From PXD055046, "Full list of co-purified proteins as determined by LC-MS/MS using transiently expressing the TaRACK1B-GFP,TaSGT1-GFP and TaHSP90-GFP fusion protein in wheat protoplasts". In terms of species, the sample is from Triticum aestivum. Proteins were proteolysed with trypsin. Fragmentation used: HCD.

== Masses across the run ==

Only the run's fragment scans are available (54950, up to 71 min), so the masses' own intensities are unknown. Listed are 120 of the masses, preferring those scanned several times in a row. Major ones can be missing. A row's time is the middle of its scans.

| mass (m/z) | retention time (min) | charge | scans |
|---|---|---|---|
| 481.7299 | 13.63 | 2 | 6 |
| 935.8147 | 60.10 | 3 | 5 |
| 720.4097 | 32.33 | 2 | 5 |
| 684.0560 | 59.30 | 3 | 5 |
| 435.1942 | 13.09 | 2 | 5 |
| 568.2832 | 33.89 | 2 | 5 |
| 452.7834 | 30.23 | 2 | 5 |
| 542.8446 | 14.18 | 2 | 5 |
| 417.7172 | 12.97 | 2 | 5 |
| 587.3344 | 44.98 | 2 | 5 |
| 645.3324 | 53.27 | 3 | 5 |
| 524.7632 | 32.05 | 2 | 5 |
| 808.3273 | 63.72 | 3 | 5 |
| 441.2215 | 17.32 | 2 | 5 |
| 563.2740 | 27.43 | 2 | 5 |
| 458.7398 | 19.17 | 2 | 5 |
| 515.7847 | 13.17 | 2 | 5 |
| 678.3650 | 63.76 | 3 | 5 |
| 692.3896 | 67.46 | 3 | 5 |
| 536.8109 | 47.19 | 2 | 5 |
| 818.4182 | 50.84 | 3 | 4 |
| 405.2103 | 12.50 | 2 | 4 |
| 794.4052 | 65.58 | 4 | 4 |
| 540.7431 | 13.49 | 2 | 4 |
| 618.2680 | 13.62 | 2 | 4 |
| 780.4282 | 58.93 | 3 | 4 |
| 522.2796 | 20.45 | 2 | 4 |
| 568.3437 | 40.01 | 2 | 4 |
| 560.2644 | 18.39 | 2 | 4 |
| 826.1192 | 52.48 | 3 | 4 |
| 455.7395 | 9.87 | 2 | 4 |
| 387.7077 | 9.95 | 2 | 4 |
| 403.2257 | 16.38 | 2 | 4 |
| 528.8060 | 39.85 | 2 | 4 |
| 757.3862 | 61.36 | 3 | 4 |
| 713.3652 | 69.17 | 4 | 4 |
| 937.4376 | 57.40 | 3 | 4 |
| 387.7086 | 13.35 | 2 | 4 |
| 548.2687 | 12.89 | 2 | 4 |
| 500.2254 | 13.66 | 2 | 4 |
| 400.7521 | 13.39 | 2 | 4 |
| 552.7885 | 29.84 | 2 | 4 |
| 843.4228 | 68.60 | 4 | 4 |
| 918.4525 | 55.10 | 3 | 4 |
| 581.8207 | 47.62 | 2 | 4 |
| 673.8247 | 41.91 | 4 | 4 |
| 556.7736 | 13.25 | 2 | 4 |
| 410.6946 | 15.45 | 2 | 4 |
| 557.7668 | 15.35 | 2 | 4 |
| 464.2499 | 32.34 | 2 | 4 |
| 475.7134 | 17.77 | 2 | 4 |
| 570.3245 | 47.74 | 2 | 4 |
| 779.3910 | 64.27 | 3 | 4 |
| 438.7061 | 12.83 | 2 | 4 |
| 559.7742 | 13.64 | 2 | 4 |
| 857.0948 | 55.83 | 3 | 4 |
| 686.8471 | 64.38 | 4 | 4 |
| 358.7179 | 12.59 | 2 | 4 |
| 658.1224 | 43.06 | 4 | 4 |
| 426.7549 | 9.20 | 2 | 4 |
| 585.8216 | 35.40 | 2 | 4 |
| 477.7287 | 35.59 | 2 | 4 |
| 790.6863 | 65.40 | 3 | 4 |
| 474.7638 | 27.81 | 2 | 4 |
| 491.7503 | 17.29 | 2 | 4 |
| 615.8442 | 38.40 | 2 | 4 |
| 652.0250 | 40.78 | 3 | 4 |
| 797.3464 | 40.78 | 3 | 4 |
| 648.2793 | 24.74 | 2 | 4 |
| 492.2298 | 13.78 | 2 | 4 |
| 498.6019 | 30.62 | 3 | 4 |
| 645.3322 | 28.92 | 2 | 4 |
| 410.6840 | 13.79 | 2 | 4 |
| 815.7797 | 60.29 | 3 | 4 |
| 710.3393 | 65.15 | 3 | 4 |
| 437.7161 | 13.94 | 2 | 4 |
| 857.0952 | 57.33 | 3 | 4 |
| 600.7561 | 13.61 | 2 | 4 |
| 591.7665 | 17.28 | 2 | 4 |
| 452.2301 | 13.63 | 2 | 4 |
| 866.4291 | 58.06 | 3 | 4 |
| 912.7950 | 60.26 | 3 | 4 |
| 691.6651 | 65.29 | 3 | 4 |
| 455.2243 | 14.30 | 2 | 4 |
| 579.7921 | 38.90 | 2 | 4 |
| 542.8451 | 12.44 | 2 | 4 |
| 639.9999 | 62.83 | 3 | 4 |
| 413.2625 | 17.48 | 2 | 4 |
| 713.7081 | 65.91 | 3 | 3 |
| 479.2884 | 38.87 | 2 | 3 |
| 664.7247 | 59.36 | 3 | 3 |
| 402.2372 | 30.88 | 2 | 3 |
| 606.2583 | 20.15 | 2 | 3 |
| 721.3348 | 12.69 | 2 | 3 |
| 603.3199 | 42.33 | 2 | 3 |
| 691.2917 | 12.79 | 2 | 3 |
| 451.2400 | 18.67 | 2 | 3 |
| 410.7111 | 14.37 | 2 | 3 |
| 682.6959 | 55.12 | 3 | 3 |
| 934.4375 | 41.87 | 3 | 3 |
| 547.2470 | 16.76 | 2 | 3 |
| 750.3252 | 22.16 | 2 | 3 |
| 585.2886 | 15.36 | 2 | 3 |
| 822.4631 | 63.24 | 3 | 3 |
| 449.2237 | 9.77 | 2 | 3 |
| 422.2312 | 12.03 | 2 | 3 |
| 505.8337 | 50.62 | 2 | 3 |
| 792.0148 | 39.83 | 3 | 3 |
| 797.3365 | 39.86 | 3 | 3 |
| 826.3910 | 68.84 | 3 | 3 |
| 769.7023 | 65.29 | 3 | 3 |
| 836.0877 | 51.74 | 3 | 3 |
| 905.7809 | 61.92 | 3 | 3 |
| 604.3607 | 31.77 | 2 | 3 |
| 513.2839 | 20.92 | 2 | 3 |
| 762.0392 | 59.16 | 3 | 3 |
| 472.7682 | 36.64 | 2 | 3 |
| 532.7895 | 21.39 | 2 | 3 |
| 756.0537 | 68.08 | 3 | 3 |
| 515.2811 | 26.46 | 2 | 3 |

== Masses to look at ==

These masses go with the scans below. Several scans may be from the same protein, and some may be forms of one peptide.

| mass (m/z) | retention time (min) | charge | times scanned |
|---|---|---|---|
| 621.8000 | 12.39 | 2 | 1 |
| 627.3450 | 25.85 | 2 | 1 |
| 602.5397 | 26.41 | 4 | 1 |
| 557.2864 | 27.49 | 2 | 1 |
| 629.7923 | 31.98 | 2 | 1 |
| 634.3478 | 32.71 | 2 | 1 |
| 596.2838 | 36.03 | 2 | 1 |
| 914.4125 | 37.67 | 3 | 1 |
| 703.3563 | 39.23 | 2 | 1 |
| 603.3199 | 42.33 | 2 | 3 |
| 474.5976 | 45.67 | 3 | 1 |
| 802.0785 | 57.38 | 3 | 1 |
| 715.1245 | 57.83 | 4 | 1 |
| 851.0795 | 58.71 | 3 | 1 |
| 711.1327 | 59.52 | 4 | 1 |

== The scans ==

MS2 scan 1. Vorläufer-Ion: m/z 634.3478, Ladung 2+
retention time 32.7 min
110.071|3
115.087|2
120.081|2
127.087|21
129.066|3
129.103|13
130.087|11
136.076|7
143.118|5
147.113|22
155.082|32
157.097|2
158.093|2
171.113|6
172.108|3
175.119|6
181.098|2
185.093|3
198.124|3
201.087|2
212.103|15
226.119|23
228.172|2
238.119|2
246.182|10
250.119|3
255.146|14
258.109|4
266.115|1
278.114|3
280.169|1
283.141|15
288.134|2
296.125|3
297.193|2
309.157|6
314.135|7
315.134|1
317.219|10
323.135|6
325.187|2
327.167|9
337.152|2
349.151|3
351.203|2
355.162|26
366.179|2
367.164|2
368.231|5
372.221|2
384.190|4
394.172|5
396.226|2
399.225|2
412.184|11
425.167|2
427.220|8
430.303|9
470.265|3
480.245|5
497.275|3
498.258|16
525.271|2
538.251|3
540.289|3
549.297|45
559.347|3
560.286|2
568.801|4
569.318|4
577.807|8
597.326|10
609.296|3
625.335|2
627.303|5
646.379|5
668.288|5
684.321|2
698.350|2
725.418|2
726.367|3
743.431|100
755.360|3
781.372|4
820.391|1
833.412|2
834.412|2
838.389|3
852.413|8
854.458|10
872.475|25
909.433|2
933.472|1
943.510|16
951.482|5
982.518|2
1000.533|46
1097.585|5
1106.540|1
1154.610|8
ID: IGPGAEPSELAVK
Match probability: 99%
Next best: none in contention
Source protein: Fructose-bisphosphate aldolase (CFC21_110248, A0A9R1MML5)
Peak assignments:
mz,ion
147.113,y(1)
246.182,y(2)
317.219,y(3)
430.303,y(4)
559.347,y(5)
646.379,y(6)
743.431,y(7)
372.221,y(7)²⁺
872.475,y(8)
943.510,y(9)
1000.533,y(10)
1097.585,y(11)
549.297,y(11)²⁺
1154.610,y(12)
577.807,y(12)²⁺
171.113,b(2)
325.187,b(4)
396.226,b(5)
525.271,b(6)
838.389,b(9)
951.482,b(10)
129.103,y(1)-H2O
130.087,y(1)-NH3
228.172,y(2)-H2O
725.418,y(7)-H2O
854.458,y(8)-H2O
982.518,y(10)-H2O
540.289,y(11)-H2O²⁺
568.801,y(12)-H2O²⁺
820.391,b(9)-H2O
933.472,b(10)-H2O
143.118,a(2)
297.193,a(4)
368.231,a(5)
497.275,a(6)
127.087,int GP-CO
129.066,int GA
155.082,int GP
157.097,int PS-CO
185.093,int PS
201.087,int AE
212.103,int GPG
226.119,int PGA
258.109,int GAE
283.141,int GPGA
296.125,int EPS-H2O
314.135,int EPS
355.162,int PGAE
427.220,int PSEL
498.258,int PSELA
597.326,int PSELAV

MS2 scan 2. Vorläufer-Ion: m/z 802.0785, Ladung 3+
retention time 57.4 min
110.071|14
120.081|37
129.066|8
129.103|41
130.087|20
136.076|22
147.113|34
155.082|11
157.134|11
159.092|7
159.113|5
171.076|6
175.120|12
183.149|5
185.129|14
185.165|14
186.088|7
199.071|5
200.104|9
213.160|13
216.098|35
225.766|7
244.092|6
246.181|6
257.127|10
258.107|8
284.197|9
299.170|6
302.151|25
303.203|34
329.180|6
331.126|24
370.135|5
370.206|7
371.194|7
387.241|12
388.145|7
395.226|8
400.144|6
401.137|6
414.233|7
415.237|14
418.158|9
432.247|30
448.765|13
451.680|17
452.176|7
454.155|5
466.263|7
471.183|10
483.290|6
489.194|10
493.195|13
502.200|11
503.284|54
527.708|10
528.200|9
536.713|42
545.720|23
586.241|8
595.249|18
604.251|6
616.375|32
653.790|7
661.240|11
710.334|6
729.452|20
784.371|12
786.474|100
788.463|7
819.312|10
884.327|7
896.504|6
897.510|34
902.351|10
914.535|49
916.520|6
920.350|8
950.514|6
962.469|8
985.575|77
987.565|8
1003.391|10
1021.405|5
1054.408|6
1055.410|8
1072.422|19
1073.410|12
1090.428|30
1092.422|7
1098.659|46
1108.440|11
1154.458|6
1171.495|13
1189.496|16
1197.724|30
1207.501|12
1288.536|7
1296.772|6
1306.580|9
ID: no peptide assigned

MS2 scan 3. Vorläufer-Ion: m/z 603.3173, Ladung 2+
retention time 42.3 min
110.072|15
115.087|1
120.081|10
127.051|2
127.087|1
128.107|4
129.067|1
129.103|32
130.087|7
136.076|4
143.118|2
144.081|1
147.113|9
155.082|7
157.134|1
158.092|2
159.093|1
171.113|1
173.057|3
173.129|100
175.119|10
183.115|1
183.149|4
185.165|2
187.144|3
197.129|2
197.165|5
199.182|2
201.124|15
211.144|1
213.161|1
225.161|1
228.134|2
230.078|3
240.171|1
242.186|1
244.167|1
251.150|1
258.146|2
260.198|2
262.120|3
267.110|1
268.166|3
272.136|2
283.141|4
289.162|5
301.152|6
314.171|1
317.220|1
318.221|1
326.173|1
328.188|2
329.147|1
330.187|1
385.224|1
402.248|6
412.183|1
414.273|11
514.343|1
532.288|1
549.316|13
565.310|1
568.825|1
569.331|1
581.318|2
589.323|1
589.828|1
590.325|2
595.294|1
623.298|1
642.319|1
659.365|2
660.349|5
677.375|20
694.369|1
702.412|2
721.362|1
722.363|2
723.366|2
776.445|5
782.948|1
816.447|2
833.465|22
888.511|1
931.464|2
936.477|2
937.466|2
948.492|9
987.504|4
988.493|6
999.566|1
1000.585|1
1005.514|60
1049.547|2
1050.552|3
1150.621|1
ID: SIGN(deam)GVQFLNR
Match probability: 99%
Next best: none in contention
Source protein: Sucrose synthase (LOC123165873, A0A3B6TB41)
Peak assignments:
mz,ion
175.119,y(1)
289.162,y(2)
402.248,y(3)
549.316,y(4)
677.375,y(5)
776.445,y(6)
833.465,y(7)
948.492,y(8)
1005.514,y(9)
201.124,b(2)
258.146,b(3)
158.092,y(1)-NH3
272.136,y(2)-NH3
385.224,y(3)-NH3
532.288,y(4)-NH3
660.349,y(5)-NH3
931.464,y(8)-NH3
988.493,y(9)-NH3
183.115,b(2)-H2O
412.183,b(5)-H2O
173.129,a(2)
143.118,int IG-CO
171.113,int IG
173.057,int GN(deam)
228.134,int VQ
230.078,int GN(deam)G
329.147,int GN(deam)GV
120.081,Imm-F

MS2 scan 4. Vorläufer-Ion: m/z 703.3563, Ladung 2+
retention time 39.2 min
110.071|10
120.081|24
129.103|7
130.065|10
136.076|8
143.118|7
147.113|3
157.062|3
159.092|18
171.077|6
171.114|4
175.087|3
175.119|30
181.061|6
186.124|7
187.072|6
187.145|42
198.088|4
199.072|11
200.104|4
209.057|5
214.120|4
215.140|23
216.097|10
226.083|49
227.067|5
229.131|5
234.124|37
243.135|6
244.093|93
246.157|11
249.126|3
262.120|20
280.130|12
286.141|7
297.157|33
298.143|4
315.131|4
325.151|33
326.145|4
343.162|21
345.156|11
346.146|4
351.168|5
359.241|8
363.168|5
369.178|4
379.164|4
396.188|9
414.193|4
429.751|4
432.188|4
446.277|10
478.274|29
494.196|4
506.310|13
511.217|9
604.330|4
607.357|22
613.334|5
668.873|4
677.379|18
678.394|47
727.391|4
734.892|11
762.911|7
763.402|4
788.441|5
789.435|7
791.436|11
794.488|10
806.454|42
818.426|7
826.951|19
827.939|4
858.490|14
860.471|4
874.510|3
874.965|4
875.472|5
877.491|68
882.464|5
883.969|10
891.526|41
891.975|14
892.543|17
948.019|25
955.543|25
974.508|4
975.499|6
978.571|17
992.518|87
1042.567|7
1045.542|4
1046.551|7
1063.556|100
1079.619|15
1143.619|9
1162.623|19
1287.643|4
ID: ENVADAQATFLAR
Match probability: 99%
Next best: none in contention
Source protein: Fructose-bisphosphate aldolase (CFC21_110248, A0A9R1MML5)
Peak assignments:
mz,ion
175.119,y(1)
246.157,y(2)
359.241,y(3)
506.310,y(4)
607.357,y(5)
678.394,y(6)
806.454,y(7)
877.491,y(8)
992.518,y(9)
1063.556,y(10)
1162.623,y(11)
244.093,b(2)
343.162,b(3)
229.131,y(2)-NH3
788.441,y(7)-H2O
789.435,y(7)-NH3
860.471,y(8)-NH3
974.508,y(9)-H2O
975.499,y(9)-NH3
1045.542,y(10)-H2O
226.083,b(2)-H2O
227.067,b(2)-NH3
325.151,b(3)-H2O
396.188,b(4)-H2O
511.217,b(5)-H2O
216.097,a(2)
143.118,int VA-CO
171.114,int VA
186.124,int NV-CO
187.072,int AD
200.104,int AQ
214.120,int NV
249.126,int TF
286.141,int VAD
315.131,int DAQ
120.081,Imm-F
Likely also present: NFTSPPNM(ox)IVIR/2 at m/z 702.87, with b(2) 262.120, b(3) 363.168, y(7) 858.490, y(8) 955.543, y(10) 1143.619

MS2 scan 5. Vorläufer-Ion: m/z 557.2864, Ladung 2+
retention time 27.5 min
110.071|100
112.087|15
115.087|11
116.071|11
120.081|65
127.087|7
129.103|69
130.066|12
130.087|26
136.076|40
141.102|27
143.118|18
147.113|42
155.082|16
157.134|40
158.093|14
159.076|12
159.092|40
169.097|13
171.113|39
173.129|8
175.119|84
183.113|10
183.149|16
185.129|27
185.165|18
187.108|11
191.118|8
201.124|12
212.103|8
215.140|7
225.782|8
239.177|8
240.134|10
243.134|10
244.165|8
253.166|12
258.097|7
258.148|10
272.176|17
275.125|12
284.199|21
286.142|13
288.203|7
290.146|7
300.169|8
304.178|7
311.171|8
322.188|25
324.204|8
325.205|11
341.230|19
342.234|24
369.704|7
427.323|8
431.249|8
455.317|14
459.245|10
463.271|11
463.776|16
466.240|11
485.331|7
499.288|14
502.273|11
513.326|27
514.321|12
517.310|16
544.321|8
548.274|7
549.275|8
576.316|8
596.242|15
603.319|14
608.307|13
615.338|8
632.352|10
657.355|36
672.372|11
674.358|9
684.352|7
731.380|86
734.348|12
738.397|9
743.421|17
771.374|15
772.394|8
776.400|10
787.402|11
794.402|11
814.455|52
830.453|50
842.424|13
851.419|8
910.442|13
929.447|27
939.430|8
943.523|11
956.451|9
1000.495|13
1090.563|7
ID: LASASYQAFR
Match probability: 99%
Next best: none in contention
Source protein: Uncharacterized protein (LOC123061367, A0A3B6EFG8)
Peak assignments:
mz,ion
175.119,y(1)
322.188,y(2)
684.352,y(5)
771.374,y(6)
842.424,y(7)
929.447,y(8)
1000.495,y(9)
185.129,b(2)
158.093,y(1)-NH3
304.178,y(2)-H2O
157.134,a(2)
244.165,a(3)
548.274,parent-H2O²⁺
112.087,Imm-R-NH3
120.081,Imm-F
136.076,Imm-Y

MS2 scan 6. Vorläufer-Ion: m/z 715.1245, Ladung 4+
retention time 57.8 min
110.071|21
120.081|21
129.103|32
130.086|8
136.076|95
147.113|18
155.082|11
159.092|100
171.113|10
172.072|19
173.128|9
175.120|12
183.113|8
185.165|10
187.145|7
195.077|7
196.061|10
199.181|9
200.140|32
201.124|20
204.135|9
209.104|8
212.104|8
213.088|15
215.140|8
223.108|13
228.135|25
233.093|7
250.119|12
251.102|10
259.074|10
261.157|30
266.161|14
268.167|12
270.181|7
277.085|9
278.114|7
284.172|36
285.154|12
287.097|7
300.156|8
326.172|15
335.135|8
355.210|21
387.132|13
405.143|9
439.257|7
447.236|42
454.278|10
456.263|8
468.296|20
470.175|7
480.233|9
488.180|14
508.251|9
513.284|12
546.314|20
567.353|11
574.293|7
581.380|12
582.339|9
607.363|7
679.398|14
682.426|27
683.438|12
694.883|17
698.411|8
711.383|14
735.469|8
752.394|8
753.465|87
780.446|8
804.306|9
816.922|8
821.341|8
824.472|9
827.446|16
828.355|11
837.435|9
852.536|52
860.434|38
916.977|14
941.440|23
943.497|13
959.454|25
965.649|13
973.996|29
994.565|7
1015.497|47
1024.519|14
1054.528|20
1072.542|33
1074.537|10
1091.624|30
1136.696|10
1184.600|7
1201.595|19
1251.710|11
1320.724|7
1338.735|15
ID: EM(ox)QTKPDLIIGNYSDGNLVATLLAHK
Match probability: 99%
Next best: none in contention
Source protein: Sucrose synthase (LOC123165873, A0A3B6TB41)
Peak assignments:
mz,ion
147.113,y(1)
284.172,y(2)
355.210,y(3)
468.296,y(4)
581.380,y(5)
682.426,y(6)
753.465,y(7)
852.536,y(8)
1136.696,y(11)
1251.710,y(12)
1338.735,y(13)
277.085,b(2)
405.143,b(3)
959.454,b(8)
480.233,b(8)²⁺
1072.542,b(9)
129.103,y(1)-H2O
130.086,y(1)-NH3
266.161,y(2)-H2O
1320.724,y(13)-H2O
213.088,b(2)-CH4SO
259.074,b(2)-H2O
387.132,b(3)-H2O
488.180,b(4)-H2O
828.355,b(7)-H2O
941.440,b(8)-H2O
1054.528,b(9)-H2O
287.097,int DGN
326.172,int PDL
335.135,int GNY
439.257,int PDLI
110.071,Imm-H
136.076,Imm-Y
Likely also present: YSSEATLADLPGLIEGAHLGK/3 at m/z 714.71, with y(2) 204.135, b(2) 251.102, y(4) 454.278, y(6) 582.339, y(7) 711.383, y(10) 994.565, y(11) 1091.624

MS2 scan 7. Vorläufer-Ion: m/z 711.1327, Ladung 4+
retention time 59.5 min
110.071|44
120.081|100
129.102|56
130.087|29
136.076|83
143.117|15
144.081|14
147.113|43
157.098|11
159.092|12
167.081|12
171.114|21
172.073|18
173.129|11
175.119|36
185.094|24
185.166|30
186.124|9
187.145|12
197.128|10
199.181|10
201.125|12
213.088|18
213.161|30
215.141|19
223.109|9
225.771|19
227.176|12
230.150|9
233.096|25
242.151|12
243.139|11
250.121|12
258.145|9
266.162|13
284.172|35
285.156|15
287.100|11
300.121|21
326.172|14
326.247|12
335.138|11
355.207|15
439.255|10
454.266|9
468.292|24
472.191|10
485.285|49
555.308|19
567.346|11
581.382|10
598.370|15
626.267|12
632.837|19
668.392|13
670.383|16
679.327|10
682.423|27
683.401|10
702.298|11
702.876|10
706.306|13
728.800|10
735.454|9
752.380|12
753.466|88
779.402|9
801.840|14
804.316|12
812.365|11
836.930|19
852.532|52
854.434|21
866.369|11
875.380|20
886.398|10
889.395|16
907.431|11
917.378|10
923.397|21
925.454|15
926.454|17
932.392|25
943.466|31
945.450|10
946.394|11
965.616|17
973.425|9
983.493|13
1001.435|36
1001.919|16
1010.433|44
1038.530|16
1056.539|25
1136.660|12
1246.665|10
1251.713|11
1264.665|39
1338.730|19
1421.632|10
Relative to scan 6, this peptide measures about 15.97 Da lighter. The peaks in common include that scan's y(3), y(4), y(5), y(6), y(7), y(8), y(12) and y(13). Moved by the same mass: that scan's b(8) to 943.466.
ID: EMQTKPDLIIGNYSDGNLVATLLAHK
Match probability: 90%
Next best: none in contention
Source protein: Sucrose synthase (LOC123165873, A0A3B6TB41)
Peak assignments:
mz,ion
147.113,y(1)
284.172,y(2)
355.207,y(3)
468.292,y(4)
581.382,y(5)
682.423,y(6)
753.466,y(7)
852.532,y(8)
965.616,y(9)
1136.660,y(11)
1251.713,y(12)
1338.730,y(13)
836.930,y(16)²⁺
943.466,b(8)
1056.539,b(9)
752.380,b(13)²⁺
129.102,y(1)-H2O
130.087,y(1)-NH3
266.162,y(2)-H2O
735.454,y(7)-H2O
472.191,b(4)-H2O
812.365,b(7)-H2O
925.454,b(8)-H2O
1038.530,b(9)-H2O
233.096,a(2)
285.156,int IGN
287.100,int DGN
326.172,int PDL
335.138,int GNY
439.255,int PDLI
454.266,int KPDL
110.071,Imm-H
136.076,Imm-Y
926.454,b(8)-H2O M+1

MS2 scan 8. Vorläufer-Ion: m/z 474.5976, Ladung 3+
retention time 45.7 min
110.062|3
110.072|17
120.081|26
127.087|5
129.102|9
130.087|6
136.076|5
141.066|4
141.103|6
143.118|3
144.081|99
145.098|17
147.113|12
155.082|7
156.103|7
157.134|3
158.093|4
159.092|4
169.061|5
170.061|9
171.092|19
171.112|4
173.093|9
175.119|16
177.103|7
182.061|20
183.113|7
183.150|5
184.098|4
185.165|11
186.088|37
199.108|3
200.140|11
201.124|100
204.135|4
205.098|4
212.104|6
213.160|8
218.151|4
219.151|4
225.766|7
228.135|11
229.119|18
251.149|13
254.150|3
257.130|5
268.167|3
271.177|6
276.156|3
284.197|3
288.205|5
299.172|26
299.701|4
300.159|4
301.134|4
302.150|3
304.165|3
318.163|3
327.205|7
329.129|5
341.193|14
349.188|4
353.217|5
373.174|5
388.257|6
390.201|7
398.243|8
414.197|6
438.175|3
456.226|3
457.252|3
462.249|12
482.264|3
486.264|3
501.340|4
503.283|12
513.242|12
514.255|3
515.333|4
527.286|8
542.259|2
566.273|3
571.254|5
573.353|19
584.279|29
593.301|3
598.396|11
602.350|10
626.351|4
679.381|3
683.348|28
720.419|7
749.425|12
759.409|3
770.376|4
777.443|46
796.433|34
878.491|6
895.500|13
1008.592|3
ID: DLANLVIVAGDHGK
Match probability: 99%
Next best: none in contention
Source protein: Sucrose synthase (LOC123165873, A0A3B6TB41)
Peak assignments:
mz,ion
147.113,y(1)
204.135,y(2)
341.193,y(3)
513.242,y(5)
584.279,y(6)
683.348,y(7)
796.433,y(8)
895.500,y(9)
1008.592,y(10)
229.119,b(2)
300.159,b(3)
414.197,b(4)
527.286,b(5)
626.351,b(6)
129.102,y(1)-H2O
130.087,y(1)-NH3
566.273,y(6)-H2O
201.124,a(2)
228.135,int VAG
284.197,int IVA
299.172,int LAN
327.205,int NLV
398.243,int ANLV
110.072,Imm-H

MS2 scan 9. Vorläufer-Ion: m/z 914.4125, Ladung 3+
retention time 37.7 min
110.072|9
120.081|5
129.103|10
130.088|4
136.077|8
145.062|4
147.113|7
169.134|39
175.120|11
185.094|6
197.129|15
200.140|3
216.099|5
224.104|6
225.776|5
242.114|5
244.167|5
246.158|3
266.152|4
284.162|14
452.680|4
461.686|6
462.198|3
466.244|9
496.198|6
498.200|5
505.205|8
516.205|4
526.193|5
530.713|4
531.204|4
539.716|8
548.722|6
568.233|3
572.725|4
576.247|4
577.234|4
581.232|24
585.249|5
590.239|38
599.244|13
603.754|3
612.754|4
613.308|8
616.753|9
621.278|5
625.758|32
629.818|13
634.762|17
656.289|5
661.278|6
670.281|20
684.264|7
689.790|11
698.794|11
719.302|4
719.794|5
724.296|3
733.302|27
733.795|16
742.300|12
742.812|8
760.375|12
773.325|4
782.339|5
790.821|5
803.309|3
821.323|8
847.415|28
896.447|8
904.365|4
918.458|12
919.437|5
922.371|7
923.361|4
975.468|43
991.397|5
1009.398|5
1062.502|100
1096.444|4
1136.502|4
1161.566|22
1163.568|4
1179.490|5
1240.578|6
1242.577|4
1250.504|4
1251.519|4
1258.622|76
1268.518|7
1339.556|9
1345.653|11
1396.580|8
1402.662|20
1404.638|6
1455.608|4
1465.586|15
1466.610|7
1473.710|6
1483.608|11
ID: DTDGHGTHTSSTAAGSPVSGASFFGYAR
Match probability: 99%
Next best: none in contention
Source protein: Subtilisin-like protease (CFC21_012473, A0A9R1IWZ3)
Peak assignments:
mz,ion
175.120,y(1)
246.158,y(2)
466.244,y(4)
613.308,y(5)
760.375,y(6)
847.415,y(7)
918.458,y(8)
975.468,y(9)
1062.502,y(10)
1161.566,y(11)
1258.622,y(12)
629.818,y(12)²⁺
1345.653,y(13)
1402.662,y(14)
1473.710,y(15)
526.193,b(5)
684.264,b(7)
821.323,b(8)
922.371,b(9)
461.686,b(9)²⁺
1009.398,b(10)
505.205,b(10)²⁺
1096.444,b(11)
548.722,b(11)²⁺
599.244,b(12)²⁺
1268.518,b(13)
634.762,b(13)²⁺
1339.556,b(14)
670.281,b(14)²⁺
1396.580,b(15)
698.794,b(15)²⁺
1483.608,b(16)
742.300,b(16)²⁺
790.821,b(17)²⁺
803.309,b(8)-H2O
904.365,b(9)-H2O
452.680,b(9)-H2O²⁺
991.397,b(10)-H2O
496.198,b(10)-H2O²⁺
539.716,b(11)-H2O²⁺
590.239,b(12)-H2O²⁺
1250.504,b(13)-H2O
625.758,b(13)-H2O²⁺
661.278,b(14)-H2O²⁺
689.790,b(15)-H2O²⁺
1465.586,b(16)-H2O
733.302,b(16)-H2O²⁺
1455.608,a(16)
145.062,int GS
169.134,int PV-CO
185.094,int SP
197.129,int PV
216.099,int AGS
224.104,int GSP-H2O
242.114,int GSP
266.152,int SPV-H2O
284.162,int SPV
110.072,Imm-H
120.081,Imm-F
136.077,Imm-Y

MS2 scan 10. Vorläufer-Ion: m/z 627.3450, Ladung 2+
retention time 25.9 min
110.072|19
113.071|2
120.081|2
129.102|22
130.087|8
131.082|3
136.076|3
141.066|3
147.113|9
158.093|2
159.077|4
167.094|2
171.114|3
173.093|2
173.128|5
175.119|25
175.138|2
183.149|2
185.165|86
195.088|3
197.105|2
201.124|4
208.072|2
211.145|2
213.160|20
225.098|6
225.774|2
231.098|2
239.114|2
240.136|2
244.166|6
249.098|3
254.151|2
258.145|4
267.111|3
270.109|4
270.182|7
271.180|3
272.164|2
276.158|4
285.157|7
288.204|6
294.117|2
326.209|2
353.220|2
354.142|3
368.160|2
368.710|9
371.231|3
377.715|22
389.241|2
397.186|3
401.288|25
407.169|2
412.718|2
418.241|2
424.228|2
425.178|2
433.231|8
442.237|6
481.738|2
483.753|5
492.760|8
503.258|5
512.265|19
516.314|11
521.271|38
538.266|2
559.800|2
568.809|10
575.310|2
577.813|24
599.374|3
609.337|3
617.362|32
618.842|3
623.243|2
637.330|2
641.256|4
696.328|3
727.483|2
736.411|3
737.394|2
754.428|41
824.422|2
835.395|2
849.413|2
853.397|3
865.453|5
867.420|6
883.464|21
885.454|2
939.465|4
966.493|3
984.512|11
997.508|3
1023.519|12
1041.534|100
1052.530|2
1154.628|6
ID: VIGTEHTDILR
Match probability: 99%
Next best: none in contention
Source protein: Sucrose synthase (LOC123165873, A0A3B6TB41)
Peak assignments:
mz,ion
175.119,y(1)
288.204,y(2)
401.288,y(3)
516.314,y(4)
617.362,y(5)
754.428,y(6)
377.715,y(6)²⁺
883.464,y(7)
442.237,y(7)²⁺
984.512,y(8)
492.760,y(8)²⁺
1041.534,y(9)
521.271,y(9)²⁺
1154.628,y(10)
577.813,y(10)²⁺
213.160,b(2)
270.182,b(3)
371.231,b(4)
637.330,b(6)
966.493,b(9)
483.753,b(9)²⁺
158.093,y(1)-NH3
271.180,y(2)-NH3
736.411,y(6)-H2O
737.394,y(6)-NH3
368.710,y(6)-H2O²⁺
865.453,y(7)-H2O
433.231,y(7)-H2O²⁺
1023.519,y(9)-H2O
512.265,y(9)-H2O²⁺
568.809,y(10)-H2O²⁺
353.220,b(4)-H2O
835.395,b(8)-H2O
185.165,a(2)
609.337,a(6)
131.082,int GT-CO
141.066,int GT-H2O
159.077,int GT
171.114,int IG
231.098,int TE
239.114,int HT
249.098,int EH-H2O
254.151,int IGT-H2O
267.111,int EH
272.164,int IGT
354.142,int HTD
368.160,int TEH
425.178,int GTEH
110.072,Imm-H

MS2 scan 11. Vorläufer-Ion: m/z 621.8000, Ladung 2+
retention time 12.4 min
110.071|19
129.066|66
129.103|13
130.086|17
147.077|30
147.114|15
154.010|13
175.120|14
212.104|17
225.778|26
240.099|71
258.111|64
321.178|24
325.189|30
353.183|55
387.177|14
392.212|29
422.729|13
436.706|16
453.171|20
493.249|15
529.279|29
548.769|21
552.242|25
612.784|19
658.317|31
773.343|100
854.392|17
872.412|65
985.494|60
ID: EQLVDEHASSK
Match probability: 99%
Next best: none in contention
Source protein: Sucrose synthase (LOC123165873, A0A3B6TB41)
Peak assignments:
mz,ion
147.114,y(1)
321.178,y(3)
392.212,y(4)
529.279,y(5)
658.317,y(6)
773.343,y(7)
387.177,y(7)²⁺
872.412,y(8)
436.706,y(8)²⁺
985.494,y(9)
493.249,y(9)²⁺
258.111,b(2)
129.103,y(1)-H2O
130.086,y(1)-NH3
854.392,y(8)-H2O
548.769,y(10)-NH3²⁺
240.099,b(2)-H2O
353.183,b(3)-H2O
453.171,int DEHA
110.071,Imm-H

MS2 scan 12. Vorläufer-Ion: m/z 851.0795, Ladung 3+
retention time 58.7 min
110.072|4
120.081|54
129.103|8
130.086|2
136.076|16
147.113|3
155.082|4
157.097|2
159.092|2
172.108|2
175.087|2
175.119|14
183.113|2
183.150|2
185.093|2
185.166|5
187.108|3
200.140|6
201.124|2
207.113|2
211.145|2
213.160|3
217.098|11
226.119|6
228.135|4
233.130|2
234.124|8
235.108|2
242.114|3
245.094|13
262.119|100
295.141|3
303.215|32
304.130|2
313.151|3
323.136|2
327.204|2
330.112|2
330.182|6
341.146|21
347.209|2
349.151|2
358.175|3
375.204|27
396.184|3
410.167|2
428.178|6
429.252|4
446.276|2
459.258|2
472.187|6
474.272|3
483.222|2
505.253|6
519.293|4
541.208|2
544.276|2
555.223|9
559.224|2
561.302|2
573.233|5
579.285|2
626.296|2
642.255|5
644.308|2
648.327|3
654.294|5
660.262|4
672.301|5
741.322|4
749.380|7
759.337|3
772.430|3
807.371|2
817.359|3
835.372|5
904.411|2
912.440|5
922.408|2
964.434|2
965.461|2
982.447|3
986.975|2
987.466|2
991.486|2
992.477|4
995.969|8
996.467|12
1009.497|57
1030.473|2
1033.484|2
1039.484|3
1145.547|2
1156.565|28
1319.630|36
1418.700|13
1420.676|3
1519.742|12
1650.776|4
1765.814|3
ID: FNIVSPGADMTVYFPYTETDKR
Match probability: 99%
Next best: none in contention
Source protein: Sucrose synthase (LOC123165873, A0A3B6TB41)
Peak assignments:
mz,ion
175.119,y(1)
303.215,y(2)
519.293,y(4)
648.327,y(5)
749.380,y(6)
912.440,y(7)
1009.497,y(8)
505.253,y(8)²⁺
1156.565,y(9)
1319.630,y(10)
1418.700,y(11)
1519.742,y(12)
1650.776,y(13)
1765.814,y(14)
995.969,y(17)²⁺
1039.484,y(18)²⁺
262.119,b(2)
375.204,b(3)
474.272,b(4)
561.302,b(5)
991.486,y(8)-H2O
992.477,y(8)-NH3
1030.473,y(18)-H2O²⁺
245.094,b(2)-NH3
358.175,b(3)-NH3
544.276,b(5)-NH3
234.124,a(2)
347.209,a(3)
446.276,a(4)
155.082,int PG
157.097,int SP-CO
183.113,int TV-H2O
185.093,int SP
185.166,int IV-CO
187.108,int VS
200.140,int NI-CO
201.124,int TV
213.160,int IV
226.119,int PGA
228.135,int NI
242.114,int SPG
313.151,int SPGA
327.204,int NIV
341.146,int PGAD
472.187,int PGADM
573.233,int PGADMT
120.081,Imm-F
136.076,Imm-Y
996.467,y(17)²⁺ M+1

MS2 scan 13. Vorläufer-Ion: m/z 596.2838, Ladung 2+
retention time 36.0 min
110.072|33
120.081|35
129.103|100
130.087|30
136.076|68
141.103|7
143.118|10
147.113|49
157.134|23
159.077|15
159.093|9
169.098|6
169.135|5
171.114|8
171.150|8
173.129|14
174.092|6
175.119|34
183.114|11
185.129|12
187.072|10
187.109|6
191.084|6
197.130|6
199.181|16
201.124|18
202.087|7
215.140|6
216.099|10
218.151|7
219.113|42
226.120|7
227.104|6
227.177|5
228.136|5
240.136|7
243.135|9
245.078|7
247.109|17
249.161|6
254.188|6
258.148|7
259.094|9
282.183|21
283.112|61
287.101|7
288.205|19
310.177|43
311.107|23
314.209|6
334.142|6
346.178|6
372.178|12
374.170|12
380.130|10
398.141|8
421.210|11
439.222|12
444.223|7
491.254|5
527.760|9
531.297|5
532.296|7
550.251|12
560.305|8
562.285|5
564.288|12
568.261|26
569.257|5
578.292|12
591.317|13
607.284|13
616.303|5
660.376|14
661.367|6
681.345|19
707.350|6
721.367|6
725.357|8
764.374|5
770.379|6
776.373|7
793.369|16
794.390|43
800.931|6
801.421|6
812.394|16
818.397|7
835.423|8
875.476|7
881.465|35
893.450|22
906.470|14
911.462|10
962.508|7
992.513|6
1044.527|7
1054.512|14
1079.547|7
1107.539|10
ID: M(ox)YSLIEEYK
Match probability: 99%
Next best: none in contention
Source protein: Sucrose synthase (LOC123165873, A0A3B6TB41)
Peak assignments:
mz,ion
147.113,y(1)
310.177,y(2)
439.222,y(3)
568.261,y(4)
681.345,y(5)
881.465,y(7)
1044.527,y(8)
311.107,b(2)
398.141,b(3)
129.103,y(1)-H2O
130.087,y(1)-NH3
421.210,y(3)-H2O
550.251,y(4)-H2O
247.109,b(2)-CH4SO
334.142,b(3)-CH4SO
380.130,b(3)-H2O
818.397,b(7)-CH4SO
283.112,a(2)
564.288,parent-CH4SO²⁺
314.209,int SLI
372.178,int IEE
136.076,Imm-Y

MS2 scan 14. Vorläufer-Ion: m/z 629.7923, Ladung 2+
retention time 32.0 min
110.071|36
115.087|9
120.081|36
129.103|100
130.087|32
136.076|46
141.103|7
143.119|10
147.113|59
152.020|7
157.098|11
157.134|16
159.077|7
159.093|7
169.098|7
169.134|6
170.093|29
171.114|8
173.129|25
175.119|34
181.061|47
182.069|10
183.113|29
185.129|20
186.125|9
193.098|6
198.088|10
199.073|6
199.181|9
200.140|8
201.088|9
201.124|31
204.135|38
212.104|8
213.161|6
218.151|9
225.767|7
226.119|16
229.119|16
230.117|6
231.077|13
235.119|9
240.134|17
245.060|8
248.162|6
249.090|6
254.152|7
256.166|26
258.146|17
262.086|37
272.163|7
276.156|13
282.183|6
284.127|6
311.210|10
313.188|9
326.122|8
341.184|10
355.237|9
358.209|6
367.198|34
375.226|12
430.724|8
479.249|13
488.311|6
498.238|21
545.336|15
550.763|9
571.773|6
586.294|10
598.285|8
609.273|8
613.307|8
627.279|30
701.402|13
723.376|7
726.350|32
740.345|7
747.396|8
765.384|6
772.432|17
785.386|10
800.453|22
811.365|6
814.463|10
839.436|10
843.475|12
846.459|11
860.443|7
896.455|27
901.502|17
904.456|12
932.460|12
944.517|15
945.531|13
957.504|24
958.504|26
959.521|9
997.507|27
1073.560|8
ID: NM(ox)TGLVEMYGK
Match probability: 99%
Next best: none in contention
Source protein: Sucrose synthase (LOC123165873, A0A3B6TB41)
Peak assignments:
mz,ion
147.113,y(1)
204.135,y(2)
367.198,y(3)
498.238,y(4)
627.279,y(5)
726.350,y(6)
839.436,y(7)
896.455,y(8)
997.507,y(9)
262.086,b(2)
129.103,y(1)-H2O
130.087,y(1)-NH3
186.125,y(2)-H2O
609.273,y(5)-H2O
198.088,b(2)-CH4SO
245.060,b(2)-NH3
254.152,int TGL-H2O
272.163,int TGL
136.076,Imm-Y

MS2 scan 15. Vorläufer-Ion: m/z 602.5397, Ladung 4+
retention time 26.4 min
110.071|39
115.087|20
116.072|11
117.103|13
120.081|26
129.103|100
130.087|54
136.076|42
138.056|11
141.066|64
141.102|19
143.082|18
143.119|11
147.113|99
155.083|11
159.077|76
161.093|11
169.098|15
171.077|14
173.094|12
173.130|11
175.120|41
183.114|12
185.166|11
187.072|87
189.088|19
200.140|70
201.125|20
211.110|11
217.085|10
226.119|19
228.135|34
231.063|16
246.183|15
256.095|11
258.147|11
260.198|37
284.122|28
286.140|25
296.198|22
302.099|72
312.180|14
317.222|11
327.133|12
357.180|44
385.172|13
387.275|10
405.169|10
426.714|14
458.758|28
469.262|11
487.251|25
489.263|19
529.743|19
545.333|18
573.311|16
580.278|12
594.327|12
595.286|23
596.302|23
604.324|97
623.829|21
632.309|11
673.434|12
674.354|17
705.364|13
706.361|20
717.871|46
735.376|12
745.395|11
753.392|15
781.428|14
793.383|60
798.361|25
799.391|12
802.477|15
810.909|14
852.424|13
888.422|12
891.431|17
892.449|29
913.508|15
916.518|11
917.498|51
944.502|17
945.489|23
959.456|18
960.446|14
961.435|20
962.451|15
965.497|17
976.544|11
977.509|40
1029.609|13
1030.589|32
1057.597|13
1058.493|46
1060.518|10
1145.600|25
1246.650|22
ID: KAEEHLSGLPADTPYSDFHHR
Match probability: 99%
Next best: none in contention
Source protein: a variant or close relative of Sucrose synthase (LOC123165873, A0A3B6TB41)
Peak assignments:
mz,ion
175.120,y(1)
312.180,y(2)
596.302,y(4)
798.361,y(6)
961.435,y(7)
1058.493,y(8)
529.743,y(8)²⁺
580.278,y(9)²⁺
200.140,b(2)
595.286,b(5)
852.424,b(8)
426.714,b(8)²⁺
965.497,b(9)
183.114,b(2)-NH3
110.071,Imm-H
120.081,Imm-F
136.076,Imm-Y

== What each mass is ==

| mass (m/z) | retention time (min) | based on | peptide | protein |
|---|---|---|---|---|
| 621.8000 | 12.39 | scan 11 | EQLVDEHASSK | Sucrose synthase (A0A3B6TB41) |
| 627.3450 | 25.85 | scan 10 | VIGTEHTDILR | Sucrose synthase (A0A3B6TB41) |
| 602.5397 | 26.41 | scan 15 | KAEEHLSGLPADTPYSDFHHR | a variant or close relative of Sucrose synthase (A0A3B6TB41) |
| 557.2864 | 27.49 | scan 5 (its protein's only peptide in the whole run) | LASASYQAFR | Uncharacterized protein (A0A3B6EFG8) (rests on one peptide) |
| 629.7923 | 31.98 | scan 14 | NM(ox)TGLVEMYGK | Sucrose synthase (A0A3B6TB41) |
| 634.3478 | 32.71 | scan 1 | IGPGAEPSELAVK | Fructose-bisphosphate aldolase (A0A9R1MML5) |
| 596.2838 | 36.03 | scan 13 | M(ox)YSLIEEYK | Sucrose synthase (A0A3B6TB41) |
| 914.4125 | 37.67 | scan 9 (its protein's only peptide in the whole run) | DTDGHGTHTSSTAAGSPVSGASFFGYAR | Subtilisin-like protease (A0A9R1IWZ3) (rests on one peptide) |
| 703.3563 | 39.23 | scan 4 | ENVADAQATFLAR | Fructose-bisphosphate aldolase (A0A9R1MML5) |
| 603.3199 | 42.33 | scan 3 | SIGN(deam)GVQFLNR | Sucrose synthase (A0A3B6TB41) |
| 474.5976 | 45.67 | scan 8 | DLANLVIVAGDHGK | Sucrose synthase (A0A3B6TB41) |
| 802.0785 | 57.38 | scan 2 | unlabelled | - |
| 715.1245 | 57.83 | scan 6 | EM(ox)QTKPDLIIGNYSDGNLVATLLAHK | Sucrose synthase (A0A3B6TB41) |
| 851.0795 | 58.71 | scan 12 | FNIVSPGADMTVYFPYTETDKR | Sucrose synthase (A0A3B6TB41) |
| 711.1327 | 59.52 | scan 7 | EMQTKPDLIIGNYSDGNLVATLLAHK | Sucrose synthase (A0A3B6TB41) |

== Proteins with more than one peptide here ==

- Scans 1 and 4: 2 peptides of Fructose-bisphosphate aldolase (CFC21_110248, A0A9R1MML5). These scans cover residues 149-161 and 314-326 of its 360 residues.
- Scans 3, 6, 7, 8, 10, 11, 12, 13, 14 and 15: 9 peptides of Sucrose synthase (LOC123165873, A0A3B6TB41) or of its close relatives.